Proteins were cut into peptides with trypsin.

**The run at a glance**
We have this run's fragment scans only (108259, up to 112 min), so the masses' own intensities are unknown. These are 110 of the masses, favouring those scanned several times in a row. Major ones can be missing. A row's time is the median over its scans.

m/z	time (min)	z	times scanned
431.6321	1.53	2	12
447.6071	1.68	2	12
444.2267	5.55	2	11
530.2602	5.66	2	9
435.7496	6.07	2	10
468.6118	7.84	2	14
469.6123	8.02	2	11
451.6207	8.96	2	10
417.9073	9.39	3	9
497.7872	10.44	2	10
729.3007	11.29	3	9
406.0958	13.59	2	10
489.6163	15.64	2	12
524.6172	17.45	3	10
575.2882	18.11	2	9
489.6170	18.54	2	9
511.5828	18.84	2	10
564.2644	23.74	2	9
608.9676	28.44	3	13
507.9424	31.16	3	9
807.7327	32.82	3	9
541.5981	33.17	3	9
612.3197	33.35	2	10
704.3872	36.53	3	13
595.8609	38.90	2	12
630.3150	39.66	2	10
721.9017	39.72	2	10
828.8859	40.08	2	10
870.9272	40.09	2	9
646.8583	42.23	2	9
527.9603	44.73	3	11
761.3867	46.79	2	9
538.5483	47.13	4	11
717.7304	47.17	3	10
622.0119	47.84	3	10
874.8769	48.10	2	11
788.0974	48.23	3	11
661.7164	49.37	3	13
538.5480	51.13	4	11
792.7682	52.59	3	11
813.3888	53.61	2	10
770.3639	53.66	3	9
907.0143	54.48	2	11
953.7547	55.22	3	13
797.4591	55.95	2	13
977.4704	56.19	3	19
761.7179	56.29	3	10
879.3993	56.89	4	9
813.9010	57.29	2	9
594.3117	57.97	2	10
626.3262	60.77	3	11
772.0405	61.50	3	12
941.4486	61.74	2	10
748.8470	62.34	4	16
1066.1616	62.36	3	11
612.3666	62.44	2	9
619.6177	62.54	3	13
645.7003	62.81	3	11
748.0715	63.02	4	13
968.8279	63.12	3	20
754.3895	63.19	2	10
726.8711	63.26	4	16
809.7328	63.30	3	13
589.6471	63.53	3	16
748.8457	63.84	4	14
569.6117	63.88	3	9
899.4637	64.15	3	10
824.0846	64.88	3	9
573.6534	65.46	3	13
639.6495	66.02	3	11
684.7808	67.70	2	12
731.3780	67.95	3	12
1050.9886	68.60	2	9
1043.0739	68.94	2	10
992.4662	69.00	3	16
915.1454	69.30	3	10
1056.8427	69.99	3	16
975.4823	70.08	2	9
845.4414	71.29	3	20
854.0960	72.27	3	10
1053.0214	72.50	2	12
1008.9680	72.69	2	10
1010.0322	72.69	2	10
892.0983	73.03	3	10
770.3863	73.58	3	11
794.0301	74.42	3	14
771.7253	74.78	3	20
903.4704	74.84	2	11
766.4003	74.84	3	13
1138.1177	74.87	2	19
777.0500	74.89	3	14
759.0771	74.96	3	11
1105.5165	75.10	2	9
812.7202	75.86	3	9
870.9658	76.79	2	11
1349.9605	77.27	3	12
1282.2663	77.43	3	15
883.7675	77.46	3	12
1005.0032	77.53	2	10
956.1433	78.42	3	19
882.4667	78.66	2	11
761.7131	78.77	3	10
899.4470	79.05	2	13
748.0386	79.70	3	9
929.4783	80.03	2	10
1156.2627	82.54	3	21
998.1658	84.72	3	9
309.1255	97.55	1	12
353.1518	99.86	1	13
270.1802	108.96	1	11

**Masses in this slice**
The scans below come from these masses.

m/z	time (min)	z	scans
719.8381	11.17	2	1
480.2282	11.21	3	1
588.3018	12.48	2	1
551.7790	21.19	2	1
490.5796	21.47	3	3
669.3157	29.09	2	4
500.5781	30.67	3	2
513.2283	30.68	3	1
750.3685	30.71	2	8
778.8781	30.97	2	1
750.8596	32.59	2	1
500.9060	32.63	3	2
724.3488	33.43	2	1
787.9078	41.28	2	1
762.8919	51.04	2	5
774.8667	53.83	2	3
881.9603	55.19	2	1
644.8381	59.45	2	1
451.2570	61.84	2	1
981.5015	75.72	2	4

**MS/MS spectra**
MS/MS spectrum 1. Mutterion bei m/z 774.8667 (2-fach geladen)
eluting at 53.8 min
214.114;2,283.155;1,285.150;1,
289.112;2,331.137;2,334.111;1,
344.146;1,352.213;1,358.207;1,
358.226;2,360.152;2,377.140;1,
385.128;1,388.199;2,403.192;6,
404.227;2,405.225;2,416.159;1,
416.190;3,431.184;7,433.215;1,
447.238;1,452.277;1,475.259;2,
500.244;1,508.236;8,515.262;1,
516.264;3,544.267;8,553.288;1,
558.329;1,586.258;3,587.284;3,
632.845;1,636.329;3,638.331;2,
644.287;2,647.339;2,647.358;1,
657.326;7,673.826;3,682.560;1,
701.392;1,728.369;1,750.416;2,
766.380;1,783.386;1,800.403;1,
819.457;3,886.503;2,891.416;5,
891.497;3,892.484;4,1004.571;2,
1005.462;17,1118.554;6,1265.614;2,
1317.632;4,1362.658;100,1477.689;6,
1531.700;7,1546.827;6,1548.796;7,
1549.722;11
Matched peaks:
* 404.227 = y3 +WAK
* 475.259 = y4 +A
* 647.358 = y6 +TA
* 891.416 = y8 +DE
* 1005.462 = y9 +N
* 1118.554 = y10 +L
* 1265.614 = y11 +F
* 1362.658 = y12 +P
* 1477.689 = y13 +D
* 544.267 = b5
* 360.152 = internal-DPF
* 587.284 = internal-PFLND
Candidates, best first:
  ADPFLNDETAAWAK: high, 99%

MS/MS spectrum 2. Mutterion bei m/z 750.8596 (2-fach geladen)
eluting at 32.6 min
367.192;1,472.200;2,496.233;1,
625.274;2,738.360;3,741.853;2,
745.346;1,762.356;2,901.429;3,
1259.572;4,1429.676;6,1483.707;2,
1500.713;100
Matched peaks:
* 367.192 = y3 +YGK
* 496.233 = y4 +Q[+0.9840]
* 625.274 = y5 +E
* 738.360 = y6 +L
* 901.429 = y7 +Y
* 1259.572 = y10 +DDK
* 1429.676 = y12 +GI
* 472.200 = b5
* 745.346 = b7-H2O
* 741.853 = prec-H2O^2+
* 1500.713 = prec
Candidates, best first:
  AGIDDKYLEQ[+0.9840]YGK: high, 98%

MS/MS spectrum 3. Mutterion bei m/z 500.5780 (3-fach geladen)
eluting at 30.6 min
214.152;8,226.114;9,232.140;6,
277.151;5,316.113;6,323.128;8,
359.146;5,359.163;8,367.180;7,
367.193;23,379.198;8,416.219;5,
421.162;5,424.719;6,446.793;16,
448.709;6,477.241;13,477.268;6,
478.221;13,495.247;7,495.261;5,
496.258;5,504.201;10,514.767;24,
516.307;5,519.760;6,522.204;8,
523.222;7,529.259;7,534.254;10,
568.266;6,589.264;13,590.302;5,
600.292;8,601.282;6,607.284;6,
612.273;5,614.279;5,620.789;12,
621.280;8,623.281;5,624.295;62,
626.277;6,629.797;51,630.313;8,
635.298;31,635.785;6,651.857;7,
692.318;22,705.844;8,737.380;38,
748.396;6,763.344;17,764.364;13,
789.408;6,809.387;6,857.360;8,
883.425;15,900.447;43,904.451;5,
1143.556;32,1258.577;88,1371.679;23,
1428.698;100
Relative to scan 2, this peptide measures about 0.99 Da lighter. Recurring here: scan 2's y3. Shifted by that mass: scan 2's y5 to 624.295, y6 to 737.380, y7 to 900.447, y10 to 1258.577, y12 to 1428.698.
Matched peaks:
* 367.193 = y3 +YGK
* 495.261 = y4 +Q
* 624.295 = y5 +E
* 737.380 = y6 +L
* 900.447 = y7 +Y
* 514.767 = y8^2+ +K
* 1143.556 = y9 +D
* 1258.577 = y10 +D
* 629.797 = y10^2+
* 1371.679 = y11 +I
* 1428.698 = y12 +G
* 600.292 = b6
* 763.344 = b7 +Y
* 477.241 = y4-H2O
* 478.221 = y4-NH3
* 607.284 = y5-NH3
* 883.425 = y7-NH3
* 620.789 = y10-H2O^2+
* 621.280 = y10-NH3^2+
* 705.844 = y12-H2O^2+
* 214.152 = a3
* 277.151 = internal-YL
* 534.254 = internal-YLEQ
Candidates, best first:
  AGIDDKYLEQYGK: high, 99%

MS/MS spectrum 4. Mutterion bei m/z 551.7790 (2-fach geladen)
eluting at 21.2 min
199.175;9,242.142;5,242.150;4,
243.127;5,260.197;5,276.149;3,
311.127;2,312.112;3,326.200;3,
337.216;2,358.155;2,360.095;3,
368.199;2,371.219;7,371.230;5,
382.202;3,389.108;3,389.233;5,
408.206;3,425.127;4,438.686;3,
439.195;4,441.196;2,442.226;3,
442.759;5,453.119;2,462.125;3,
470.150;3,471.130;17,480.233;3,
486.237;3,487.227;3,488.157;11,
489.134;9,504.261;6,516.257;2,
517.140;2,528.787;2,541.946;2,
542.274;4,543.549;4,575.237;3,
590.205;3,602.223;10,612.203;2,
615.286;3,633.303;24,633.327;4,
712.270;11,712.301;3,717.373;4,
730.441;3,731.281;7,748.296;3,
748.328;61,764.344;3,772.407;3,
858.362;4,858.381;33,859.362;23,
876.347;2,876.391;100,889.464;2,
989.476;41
Matched peaks:
* 260.197 = y2 +LK
* 389.233 = y3 +E
* 504.261 = y4 +D
* 633.303 = y5 +E
* 748.328 = y6 +D
* 876.391 = y7 +Q
* 989.476 = y8 +L
* 371.230 = y3-H2O
* 487.227 = y4-NH3
* 615.286 = y5-H2O
* 858.381 = y7-H2O
* 859.362 = y7-NH3
* 486.237 = y8-H2O^2+
* 337.216 = b3-H2O
* 199.175 = a2
* 242.150 = internal-LQ
* 358.155 = internal-DEL
* 488.157 = internal-QDED
Candidates, best first:
  LLQDEDELK: high, 99%

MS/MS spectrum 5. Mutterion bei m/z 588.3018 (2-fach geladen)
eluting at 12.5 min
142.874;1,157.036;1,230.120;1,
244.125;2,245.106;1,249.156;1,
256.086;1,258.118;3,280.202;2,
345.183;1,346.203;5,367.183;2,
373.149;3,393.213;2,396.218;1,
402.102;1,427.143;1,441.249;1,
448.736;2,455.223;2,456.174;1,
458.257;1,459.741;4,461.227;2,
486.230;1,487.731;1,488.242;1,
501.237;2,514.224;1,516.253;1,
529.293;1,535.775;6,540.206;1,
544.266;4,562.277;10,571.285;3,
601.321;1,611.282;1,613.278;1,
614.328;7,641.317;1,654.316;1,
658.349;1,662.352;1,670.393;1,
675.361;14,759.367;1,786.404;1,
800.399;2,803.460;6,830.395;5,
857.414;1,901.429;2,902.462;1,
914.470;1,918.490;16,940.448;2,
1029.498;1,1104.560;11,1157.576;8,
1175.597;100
Matched peaks:
* 346.203 = y3 +AQK
* 461.227 = y4 +D
* 562.277 = y5 +T
* 675.361 = y6 +L
* 803.460 = y7 +K
* 918.490 = y8 +D
* 459.741 = y8^2+
* 1104.560 = y9 +W
* 258.118 = b2 +AW
* 373.149 = b3 +D
* 501.237 = b4 +K
* 614.328 = b5 +L
* 830.395 = b7 +TD
* 901.429 = b8 +A
* 1029.498 = b9 +Q
* 544.266 = y5-H2O
* 658.349 = y6-NH3
* 1175.597 = prec
* 458.257 = internal-DKLT
Candidates, best first:
  AWDKLTDAQK: high, 99%

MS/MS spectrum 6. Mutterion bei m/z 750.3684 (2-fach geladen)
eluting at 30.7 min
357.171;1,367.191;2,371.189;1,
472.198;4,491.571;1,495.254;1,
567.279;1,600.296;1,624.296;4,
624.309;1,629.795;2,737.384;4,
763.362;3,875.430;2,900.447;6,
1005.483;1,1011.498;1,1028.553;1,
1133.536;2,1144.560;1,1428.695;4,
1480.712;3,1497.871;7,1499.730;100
Same neutral mass as scan 3, in a different charge state and at about the same time. Shared peaks include scan 3's b7, y3, y4, y5, y6, y7, y10^2+ and y12.
Matched peaks:
* 367.191 = y3 +YGK
* 495.254 = y4 +Q
* 624.296 = y5 +E
* 737.384 = y6 +L
* 900.447 = y7 +Y
* 1028.553 = y8 +K
* 629.795 = y10^2+ +DD
* 1428.695 = y12 +GI
* 357.171 = b4
* 472.198 = b5 +D
* 600.296 = b6 +K
* 763.362 = b7 +Y
* 1005.483 = b9 +LE
* 1133.536 = b10 +Q
* 567.279 = b10^2+
* 1011.498 = y8-NH3
* 1499.730 = prec
* 371.189 = internal-LEQ
Candidates, best first:
  AGIDDKYLEQYGK: high, 99%

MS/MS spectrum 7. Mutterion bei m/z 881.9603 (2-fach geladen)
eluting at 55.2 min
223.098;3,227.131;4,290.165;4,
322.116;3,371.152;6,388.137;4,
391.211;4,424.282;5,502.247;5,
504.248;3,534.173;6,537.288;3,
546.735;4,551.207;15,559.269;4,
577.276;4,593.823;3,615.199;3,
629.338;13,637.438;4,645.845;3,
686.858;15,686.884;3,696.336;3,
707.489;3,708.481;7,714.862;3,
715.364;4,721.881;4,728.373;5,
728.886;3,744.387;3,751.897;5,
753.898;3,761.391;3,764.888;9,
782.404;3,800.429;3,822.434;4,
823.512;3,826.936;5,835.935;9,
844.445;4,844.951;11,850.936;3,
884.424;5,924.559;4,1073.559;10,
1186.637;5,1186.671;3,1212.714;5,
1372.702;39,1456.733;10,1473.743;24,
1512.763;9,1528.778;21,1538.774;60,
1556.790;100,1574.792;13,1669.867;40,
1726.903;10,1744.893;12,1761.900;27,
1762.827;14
Matched peaks:
* 290.165 = y3 +TIG
* 391.211 = y4 +T
* 577.276 = y6 +AD
* 1212.714 = y12
* 800.429 = y16^2+
* 551.207 = b5
* 1073.559 = b10
* 537.288 = b10^2+
* 1186.637 = b11 +I
* 593.823 = b11^2+
* 629.338 = b12^2+ +A
* 1372.702 = b13 +D
* 686.858 = b13^2+
* 1473.743 = b14 +T
* 1574.792 = b15 +T
* 844.445 = b16^2+ +I
* 559.269 = y6-H2O
* 534.173 = b5-NH3
* 1456.733 = b14-NH3
* 728.373 = b14-H2O^2+
* 1556.790 = b15-H2O
* 1669.867 = b16-H2O
* 835.935 = b16-NH3^2+
Candidates, best first:
  YSNGEPVKVVIADTTIG: high, 99%

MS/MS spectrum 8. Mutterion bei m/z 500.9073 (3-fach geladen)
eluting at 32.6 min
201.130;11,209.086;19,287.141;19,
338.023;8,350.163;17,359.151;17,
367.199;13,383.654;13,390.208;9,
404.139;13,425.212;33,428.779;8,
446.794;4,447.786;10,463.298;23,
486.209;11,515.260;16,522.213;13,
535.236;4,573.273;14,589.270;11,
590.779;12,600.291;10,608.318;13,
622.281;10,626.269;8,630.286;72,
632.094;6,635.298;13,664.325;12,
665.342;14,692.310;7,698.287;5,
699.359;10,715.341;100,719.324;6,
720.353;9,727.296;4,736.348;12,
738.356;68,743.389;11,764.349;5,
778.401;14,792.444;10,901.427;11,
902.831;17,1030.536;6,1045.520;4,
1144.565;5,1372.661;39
Same neutral mass as scan 2, at another charge and at about the same time. Shared peaks include scan 2's y3, y6 and y7.
Matched peaks:
* 367.199 = y3 +YGK
* 738.356 = y6 +LEQ[+0.9840]
* 901.427 = y7 +Y
* 515.260 = y8^2+ +K
* 1144.565 = y9 +D
* 630.286 = y10^2+ +D
* 1372.661 = y11 +I
* 715.341 = y12^2+ +G
* 600.291 = b6
* 350.163 = y3-NH3
* 720.353 = y6-H2O
* 359.151 = internal-DDK
* 522.213 = internal-DDKY
* 535.236 = internal-YLEQ[+0.9840]
Candidates, best first:
  AGIDDKYLEQ[+0.9840]YGK: fairly high, 95%

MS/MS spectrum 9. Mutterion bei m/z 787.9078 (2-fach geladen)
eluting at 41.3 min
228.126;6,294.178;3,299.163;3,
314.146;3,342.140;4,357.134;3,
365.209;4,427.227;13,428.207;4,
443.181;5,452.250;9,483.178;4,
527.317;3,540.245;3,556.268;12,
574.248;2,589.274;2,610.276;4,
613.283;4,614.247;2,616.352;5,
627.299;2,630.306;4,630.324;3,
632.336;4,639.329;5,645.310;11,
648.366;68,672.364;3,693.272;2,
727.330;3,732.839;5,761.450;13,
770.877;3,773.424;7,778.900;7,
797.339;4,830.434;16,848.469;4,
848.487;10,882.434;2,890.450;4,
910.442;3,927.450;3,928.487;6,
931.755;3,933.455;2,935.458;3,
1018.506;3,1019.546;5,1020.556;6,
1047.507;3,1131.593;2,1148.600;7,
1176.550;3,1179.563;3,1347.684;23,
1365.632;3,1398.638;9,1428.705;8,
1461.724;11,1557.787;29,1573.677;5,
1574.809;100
Matched peaks:
* 294.178 = y2 +FK
* 452.250 = y4 +SA
* 648.366 = y6 +PV
* 761.450 = y7 +L
* 848.487 = y8 +S
* 1019.546 = y10 +GN
* 1148.600 = y11 +E
* 1347.684 = y13 +AQ
* 1461.724 = y14 +N
* 427.227 = b4
* 556.268 = b5 +E
* 613.283 = b6 +G
* 727.330 = b7 +N
* 927.450 = b9 +SL
* 1428.705 = b14
* 630.324 = y12-NH3^2+
* 797.339 = b8-NH3
* 778.900 = prec-H2O^2+
* 1574.809 = prec
* 314.146 = internal-NAQ
* 1020.556 = y10 13C
Candidates, best first:
  INAQEGNSLPVSAFK: high, 99%

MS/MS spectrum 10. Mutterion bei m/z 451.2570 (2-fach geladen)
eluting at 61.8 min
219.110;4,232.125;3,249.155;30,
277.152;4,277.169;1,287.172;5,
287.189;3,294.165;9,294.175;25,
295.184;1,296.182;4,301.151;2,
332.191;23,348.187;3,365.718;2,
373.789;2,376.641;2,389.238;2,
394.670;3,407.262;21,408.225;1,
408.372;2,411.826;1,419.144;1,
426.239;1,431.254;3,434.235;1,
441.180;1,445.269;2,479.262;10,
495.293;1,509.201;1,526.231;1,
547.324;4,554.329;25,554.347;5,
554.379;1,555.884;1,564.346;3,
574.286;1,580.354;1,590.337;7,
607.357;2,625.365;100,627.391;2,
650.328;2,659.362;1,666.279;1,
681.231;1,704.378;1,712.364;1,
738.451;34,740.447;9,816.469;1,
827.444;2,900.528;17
Matched peaks:
* 294.175 = y2 +FK
* 407.262 = y3 +L
* 554.329 = y4 +F
* 625.365 = y5 +A
* 738.451 = y6 +L
* 277.152 = b2 +YL
* 348.187 = b3 +A
* 249.155 = a2
* 219.110 = internal-AF
* 332.191 = internal-LAF
* 408.225 = internal-FLF
* 479.262 = internal-AFLF
Candidates, best first:
  YLAFLFK: high, 99%

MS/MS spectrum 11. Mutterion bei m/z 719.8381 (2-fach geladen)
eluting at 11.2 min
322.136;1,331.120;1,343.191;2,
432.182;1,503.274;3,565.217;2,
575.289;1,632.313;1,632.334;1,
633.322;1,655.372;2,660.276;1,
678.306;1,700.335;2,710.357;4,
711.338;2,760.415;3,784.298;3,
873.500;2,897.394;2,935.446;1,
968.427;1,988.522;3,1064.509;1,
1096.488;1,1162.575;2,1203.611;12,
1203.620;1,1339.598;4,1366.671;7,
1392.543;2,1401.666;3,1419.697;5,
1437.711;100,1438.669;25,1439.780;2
Matched peaks:
* 784.298 = y6
* 897.394 = y7 +L
* 968.427 = y8 +A
* 1096.488 = y9 +Q
* 1339.598 = y11 +KD
* 343.191 = b3 +VKD
* 655.372 = b6 +QAL
* 565.217 = y4-NH3
* 711.338 = prec-NH3^2+
* 1438.669 = prec
Candidates, best first:
  VKDQALSDYEDR: fairly high, 90%
Likely interfering peptide: AYSQDLKEQVEK (2+, m/z 719.36): b3 322.136, b6 678.306, y6 760.415, y7 873.500, y8 988.522, y10 1203.611, y11 1366.671

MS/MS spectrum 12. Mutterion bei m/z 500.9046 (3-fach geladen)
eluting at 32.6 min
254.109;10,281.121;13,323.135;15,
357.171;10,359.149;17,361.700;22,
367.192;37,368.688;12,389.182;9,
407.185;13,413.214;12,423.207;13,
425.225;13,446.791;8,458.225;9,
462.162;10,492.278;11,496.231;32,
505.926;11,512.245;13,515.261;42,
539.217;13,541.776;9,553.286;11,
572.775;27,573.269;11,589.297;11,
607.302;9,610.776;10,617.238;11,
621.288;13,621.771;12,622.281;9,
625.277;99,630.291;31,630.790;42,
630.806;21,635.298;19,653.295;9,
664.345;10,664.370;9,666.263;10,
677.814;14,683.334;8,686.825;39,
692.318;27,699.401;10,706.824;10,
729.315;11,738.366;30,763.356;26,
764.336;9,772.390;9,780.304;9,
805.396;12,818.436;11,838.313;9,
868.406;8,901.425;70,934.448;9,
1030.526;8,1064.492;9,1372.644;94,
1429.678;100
The same precursor as scan 8 and at about the same time. The peaks in common include scan 8's y3, y6, y7, y8^2+, y10^2+ and y11.
Matched peaks:
* 367.192 = y3 +YGK
* 496.231 = y4 +Q[+0.9840]
* 625.277 = y5 +E
* 738.366 = y6 +L
* 901.425 = y7 +Y
* 515.261 = y8^2+ +K
* 572.775 = y9^2+ +D
* 630.291 = y10^2+ +D
* 1372.644 = y11 +I
* 686.825 = y11^2+
* 458.225 = y11^3+
* 1429.678 = y12 +G
* 357.171 = b4
* 763.356 = b7 +DKY
* 677.814 = b12^2+
* 621.288 = y10-H2O^2+
* 621.771 = y10-NH3^2+
* 706.824 = y12-NH3^2+
* 630.790 = y10^2+ 13C
Candidates, best first:
  AGIDDKYLEQ[+0.9840]YGK: high, 99%

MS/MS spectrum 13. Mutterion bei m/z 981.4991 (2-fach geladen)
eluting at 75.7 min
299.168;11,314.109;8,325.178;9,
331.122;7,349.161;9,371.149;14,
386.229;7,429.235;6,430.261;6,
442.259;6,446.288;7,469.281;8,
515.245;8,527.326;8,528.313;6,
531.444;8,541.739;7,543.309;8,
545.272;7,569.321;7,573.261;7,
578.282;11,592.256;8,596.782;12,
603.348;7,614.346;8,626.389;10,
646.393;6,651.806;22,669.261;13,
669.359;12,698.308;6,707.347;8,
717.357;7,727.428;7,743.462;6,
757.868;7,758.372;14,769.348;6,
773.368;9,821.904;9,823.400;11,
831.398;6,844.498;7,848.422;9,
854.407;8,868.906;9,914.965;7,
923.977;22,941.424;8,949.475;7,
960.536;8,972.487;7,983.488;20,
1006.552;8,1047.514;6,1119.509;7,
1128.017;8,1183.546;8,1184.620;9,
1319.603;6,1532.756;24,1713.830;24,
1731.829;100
Matched peaks:
* 430.261 = y4
* 743.462 = y7 +VLT
* 844.498 = y8 +T
* 331.122 = b3 +TND
* 515.245 = b5 +IA
* 1532.756 = b16
* 1731.829 = b18 +QA
* 626.389 = y6-H2O
* 1713.830 = b18-H2O
* 972.487 = prec-H2O^2+
Candidates, best first:
  TNDIAGDGTTTATVLTQAIV: medium, 65%

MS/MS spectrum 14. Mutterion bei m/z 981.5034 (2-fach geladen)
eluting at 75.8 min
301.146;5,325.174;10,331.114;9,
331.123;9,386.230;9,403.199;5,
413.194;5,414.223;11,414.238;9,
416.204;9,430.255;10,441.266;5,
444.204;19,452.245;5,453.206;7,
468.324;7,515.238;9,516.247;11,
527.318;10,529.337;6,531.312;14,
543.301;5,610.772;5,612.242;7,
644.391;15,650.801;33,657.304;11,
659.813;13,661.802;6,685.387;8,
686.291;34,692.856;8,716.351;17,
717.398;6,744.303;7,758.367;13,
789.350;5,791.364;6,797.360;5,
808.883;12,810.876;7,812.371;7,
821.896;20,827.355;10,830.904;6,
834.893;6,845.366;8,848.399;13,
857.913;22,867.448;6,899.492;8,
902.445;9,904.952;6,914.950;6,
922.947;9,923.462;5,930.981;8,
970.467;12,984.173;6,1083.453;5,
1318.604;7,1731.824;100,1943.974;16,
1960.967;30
Matched peaks:
* 430.255 = y4
* 531.312 = y5 +T
* 644.391 = y6 +L
* 331.123 = b3 +TND
* 444.204 = b4 +I
* 515.238 = b5 +A
* 744.303 = b8 +GDG
* 845.366 = b9 +T
* 1318.604 = b14
* 1731.824 = b18
* 827.355 = b9-H2O
* 301.146 = internal-TQA
Candidates, best first:
  TNDIAGDGTTTATVLTQAIV: fairly high, 90%

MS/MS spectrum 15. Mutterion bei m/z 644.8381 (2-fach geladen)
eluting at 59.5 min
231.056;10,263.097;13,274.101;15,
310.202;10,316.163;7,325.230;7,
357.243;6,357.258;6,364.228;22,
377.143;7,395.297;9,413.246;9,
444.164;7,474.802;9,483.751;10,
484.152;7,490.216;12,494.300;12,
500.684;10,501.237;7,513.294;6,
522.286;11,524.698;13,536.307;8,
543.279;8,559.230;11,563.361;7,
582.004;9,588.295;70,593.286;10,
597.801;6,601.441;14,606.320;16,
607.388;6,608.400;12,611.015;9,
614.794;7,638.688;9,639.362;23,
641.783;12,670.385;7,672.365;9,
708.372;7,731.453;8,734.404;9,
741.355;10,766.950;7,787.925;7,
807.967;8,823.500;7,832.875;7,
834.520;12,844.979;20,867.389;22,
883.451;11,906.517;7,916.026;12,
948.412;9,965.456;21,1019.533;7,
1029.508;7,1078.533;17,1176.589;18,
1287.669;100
Matched peaks:
* 965.456 = y8
* 1078.533 = y9 +I
* 588.295 = y10^2+ +P
* 1029.508 = b9
* 948.412 = y8-NH3
Candidates, best first:
  LPIVDDDFNLK: fairly high, 90%

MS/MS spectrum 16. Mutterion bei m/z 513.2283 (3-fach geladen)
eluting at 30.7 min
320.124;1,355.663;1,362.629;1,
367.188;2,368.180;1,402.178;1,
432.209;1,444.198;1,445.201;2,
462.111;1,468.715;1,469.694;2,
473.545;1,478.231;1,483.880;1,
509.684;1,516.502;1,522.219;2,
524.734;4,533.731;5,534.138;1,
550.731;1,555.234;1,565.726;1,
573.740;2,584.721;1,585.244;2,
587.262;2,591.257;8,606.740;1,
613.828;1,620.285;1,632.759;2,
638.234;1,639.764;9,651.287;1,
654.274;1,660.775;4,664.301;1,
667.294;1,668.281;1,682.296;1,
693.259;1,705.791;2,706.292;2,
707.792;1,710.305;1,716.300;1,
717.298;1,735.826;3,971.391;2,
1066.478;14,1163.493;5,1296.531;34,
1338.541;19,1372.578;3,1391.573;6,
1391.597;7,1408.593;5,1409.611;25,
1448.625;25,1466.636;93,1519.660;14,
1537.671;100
Compared with scan 3, the neutral mass is about 37.95 Da heavier. Moved by the same mass: scan 3's y10 to 1296.531, y11 to 1409.611, y12 to 1466.636.
Matched peaks:
* 469.694 = y7^2+
* 1066.478 = y8 +K
* 591.257 = y9^2+ +D
* 1296.531 = y10 +D
* 1409.611 = y11 +I
* 1466.636 = y12 +G
* 522.219 = b9^2+
* 1391.573 = b12 +QYG
* 478.231 = y4-NH3
* 524.734 = y8-H2O^2+
* 1163.493 = y9-H2O
* 639.764 = y10-H2O^2+
* 1391.597 = y11-H2O
* 1448.625 = y12-H2O
* 1537.671 = prec
Candidates, best first:
  AGIDDKYLEQYGK with a calcium ion in place of two protons (+37.947 Da); the site is not settled: fairly high, 90%

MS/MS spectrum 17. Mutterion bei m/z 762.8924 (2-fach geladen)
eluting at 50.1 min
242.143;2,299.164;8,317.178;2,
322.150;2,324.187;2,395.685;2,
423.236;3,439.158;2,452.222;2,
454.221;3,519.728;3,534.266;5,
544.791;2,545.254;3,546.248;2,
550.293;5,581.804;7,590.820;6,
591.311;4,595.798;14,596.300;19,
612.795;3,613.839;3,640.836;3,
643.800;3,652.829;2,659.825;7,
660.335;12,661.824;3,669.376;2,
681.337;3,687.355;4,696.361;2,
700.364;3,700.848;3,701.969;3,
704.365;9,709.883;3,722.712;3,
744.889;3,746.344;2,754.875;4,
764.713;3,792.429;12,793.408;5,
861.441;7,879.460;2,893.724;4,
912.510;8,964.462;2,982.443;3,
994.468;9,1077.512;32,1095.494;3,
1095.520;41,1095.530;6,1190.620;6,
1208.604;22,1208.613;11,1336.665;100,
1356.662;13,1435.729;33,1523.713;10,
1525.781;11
Matched peaks:
* 317.178 = y3 +QVA
* 550.293 = b5
* 792.429 = b7 +EL
* 879.460 = b8 +S
* 994.468 = b9 +D
* 1095.530 = b10 +T
* 1208.613 = b11 +I
* 1336.665 = b12 +Q
* 1435.729 = b13 +V
* 661.824 = y12-H2O^2+
* 861.441 = b8-H2O
* 1077.512 = b10-H2O
* 1190.620 = b11-H2O
* 595.798 = b11-H2O^2+
* 659.825 = b12-H2O^2+
* 660.335 = b12-NH3^2+
* 596.300 = b11-H2O^2+ 13C
Candidates, best first:
  LAEHVELSDTIQVA: high, 99%

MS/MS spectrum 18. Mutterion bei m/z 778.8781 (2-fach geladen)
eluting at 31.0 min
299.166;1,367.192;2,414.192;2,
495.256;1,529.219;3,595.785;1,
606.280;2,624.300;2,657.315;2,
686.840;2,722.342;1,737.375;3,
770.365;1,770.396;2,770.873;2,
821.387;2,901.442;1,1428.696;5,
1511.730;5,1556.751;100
Compared with scan 6, the neutral mass is about 57.02 Da heavier. Shared peaks include scan 6's y3, y4, y5, y6 and y12. Moved by the same mass, divided by the ion's charge: scan 6's b4 to 414.192, b5 to 529.219, b6 to 657.315, b10^2+ to 595.785.
Matched peaks:
* 367.192 = y3 +YGK
* 495.256 = y4 +Q
* 624.300 = y5 +E
* 737.375 = y6 +L
* 1428.696 = y12
* 299.166 = b3 +[+57.0215]-AGI
* 414.192 = b4 +D
* 529.219 = b5 +D
* 657.315 = b6 +K
* 595.785 = b10^2+
* 606.280 = y5-H2O
* 770.365 = prec-NH3^2+
* 1556.751 = prec
Candidates, best first:
  [+57.0215]-AGIDDKYLEQYGK: medium, 70%

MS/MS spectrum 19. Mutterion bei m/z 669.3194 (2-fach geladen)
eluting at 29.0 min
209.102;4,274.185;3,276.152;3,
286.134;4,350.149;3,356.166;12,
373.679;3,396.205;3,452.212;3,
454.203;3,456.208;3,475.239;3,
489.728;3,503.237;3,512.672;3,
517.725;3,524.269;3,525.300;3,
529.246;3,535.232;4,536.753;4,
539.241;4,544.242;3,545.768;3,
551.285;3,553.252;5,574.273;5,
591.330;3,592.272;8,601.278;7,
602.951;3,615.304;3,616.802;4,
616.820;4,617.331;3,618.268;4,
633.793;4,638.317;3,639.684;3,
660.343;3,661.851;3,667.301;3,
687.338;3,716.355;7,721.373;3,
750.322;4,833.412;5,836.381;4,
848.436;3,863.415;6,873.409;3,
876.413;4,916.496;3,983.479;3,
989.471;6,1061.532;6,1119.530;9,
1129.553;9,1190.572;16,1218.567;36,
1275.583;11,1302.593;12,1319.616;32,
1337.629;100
Matched peaks:
* 592.272 = y5
* 1129.553 = y9
* 633.793 = y10^2+ +H
* 209.102 = b2 +AH
* 356.166 = b3 +F
* 503.237 = b4 +F
* 618.268 = b5 +D
* 373.679 = b6^2+ +K
* 553.252 = b9^2+ +ETE
* 1218.567 = b10 +L
* 574.273 = y5-H2O
* 544.242 = b9-H2O^2+
* 601.278 = b10-NH3^2+
* 475.239 = a4
* 1190.572 = a10
* 1337.629 = prec
Candidates, best first:
  AHFFDKETELT: high, 99%

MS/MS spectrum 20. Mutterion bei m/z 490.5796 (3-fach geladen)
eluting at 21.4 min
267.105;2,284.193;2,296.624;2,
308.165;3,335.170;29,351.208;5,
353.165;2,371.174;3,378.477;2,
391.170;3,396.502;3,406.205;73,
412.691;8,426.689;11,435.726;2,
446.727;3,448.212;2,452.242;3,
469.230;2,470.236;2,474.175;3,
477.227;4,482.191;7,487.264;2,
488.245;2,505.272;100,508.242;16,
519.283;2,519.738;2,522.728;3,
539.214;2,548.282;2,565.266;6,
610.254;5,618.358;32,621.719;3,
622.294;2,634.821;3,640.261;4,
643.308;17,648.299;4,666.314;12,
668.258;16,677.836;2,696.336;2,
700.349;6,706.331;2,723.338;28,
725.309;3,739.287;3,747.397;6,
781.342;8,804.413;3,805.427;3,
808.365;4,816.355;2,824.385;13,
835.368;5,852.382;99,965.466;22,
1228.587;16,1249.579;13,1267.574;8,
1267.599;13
Matched peaks: no ion series assigned
Candidates, best first: unknown

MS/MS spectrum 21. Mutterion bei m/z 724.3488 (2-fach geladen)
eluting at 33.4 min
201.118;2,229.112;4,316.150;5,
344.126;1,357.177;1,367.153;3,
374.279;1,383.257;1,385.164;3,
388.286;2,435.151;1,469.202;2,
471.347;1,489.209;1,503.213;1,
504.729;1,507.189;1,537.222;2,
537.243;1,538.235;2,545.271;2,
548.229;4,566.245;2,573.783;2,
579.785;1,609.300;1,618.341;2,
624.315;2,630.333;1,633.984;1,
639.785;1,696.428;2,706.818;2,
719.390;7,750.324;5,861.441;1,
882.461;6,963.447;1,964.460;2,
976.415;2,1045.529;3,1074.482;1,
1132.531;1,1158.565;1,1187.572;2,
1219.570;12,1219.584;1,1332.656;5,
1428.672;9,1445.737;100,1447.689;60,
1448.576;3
Matched peaks:
* 388.286 = y3 +LKK
* 618.341 = y5 +DD
* 719.390 = y6 +T
* 882.461 = y7 +Y
* 1045.529 = y8 +Y
* 1132.531 = y9 +S
* 1219.584 = y10 +S
* 1332.656 = y11 +L
* 316.150 = b3 +DLS
* 566.245 = b5 +SY
* 385.164 = b4-H2O
* 548.229 = b5-H2O
* 1447.689 = prec
Candidates, best first:
  DLSSYYTDDLKK: fairly high, 90%

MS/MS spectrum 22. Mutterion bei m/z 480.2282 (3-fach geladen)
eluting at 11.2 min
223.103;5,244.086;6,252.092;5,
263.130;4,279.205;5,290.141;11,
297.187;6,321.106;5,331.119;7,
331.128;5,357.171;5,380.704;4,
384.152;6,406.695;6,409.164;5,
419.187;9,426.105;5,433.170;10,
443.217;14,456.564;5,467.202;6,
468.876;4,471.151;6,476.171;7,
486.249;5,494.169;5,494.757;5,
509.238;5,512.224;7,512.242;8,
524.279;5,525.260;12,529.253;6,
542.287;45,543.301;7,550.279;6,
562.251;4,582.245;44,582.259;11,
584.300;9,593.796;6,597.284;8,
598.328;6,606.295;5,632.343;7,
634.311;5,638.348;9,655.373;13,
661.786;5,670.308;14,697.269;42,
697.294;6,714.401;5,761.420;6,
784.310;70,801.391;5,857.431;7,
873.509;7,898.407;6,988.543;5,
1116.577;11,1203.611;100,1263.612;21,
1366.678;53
Matched peaks:
* 290.141 = y2 +DR
* 419.187 = y3 +E
* 582.245 = y4 +Y
* 697.269 = y5 +D
* 784.310 = y6 +S
* 670.308 = y11^2+
* 542.287 = b5
* 655.373 = b6 +L
* 857.431 = b8 +SD
* 384.152 = y6-NH3^2+
* 661.786 = y11-NH3^2+
* 524.279 = b5-H2O
* 525.260 = b5-NH3
* 263.130 = b5-NH3^2+
* 638.348 = b6-NH3
Candidates, best first:
  VKDQALSDYEDR: high, 99%

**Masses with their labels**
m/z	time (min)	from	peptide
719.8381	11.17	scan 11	VKDQALSDYEDR
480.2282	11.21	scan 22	VKDQALSDYEDR
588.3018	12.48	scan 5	AWDKLTDAQK
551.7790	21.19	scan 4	LLQDEDELK
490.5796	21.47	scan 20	not assigned
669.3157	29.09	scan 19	AHFFDKETELT
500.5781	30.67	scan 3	AGIDDKYLEQYGK
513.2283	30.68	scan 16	AGIDDKYLEQYGK plus a calcium ion in place of two protons (+37.947 Da), site not determined
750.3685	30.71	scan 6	AGIDDKYLEQYGK
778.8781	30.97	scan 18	[+57.0215]-AGIDDKYLEQYGK (uncertain)
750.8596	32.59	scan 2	AGIDDKYLEQ[+0.9840]YGK
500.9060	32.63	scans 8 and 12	AGIDDKYLEQ[+0.9840]YGK
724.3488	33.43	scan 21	DLSSYYTDDLKK
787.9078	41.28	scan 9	INAQEGNSLPVSAFK
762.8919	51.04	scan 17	LAEHVELSDTIQVA
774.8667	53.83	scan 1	ADPFLNDETAAWAK
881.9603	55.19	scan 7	YSNGEPVKVVIADTTIG
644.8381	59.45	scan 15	LPIVDDDFNLK
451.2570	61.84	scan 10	YLAFLFK
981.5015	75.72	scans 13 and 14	TNDIAGDGTTTATVLTQAIV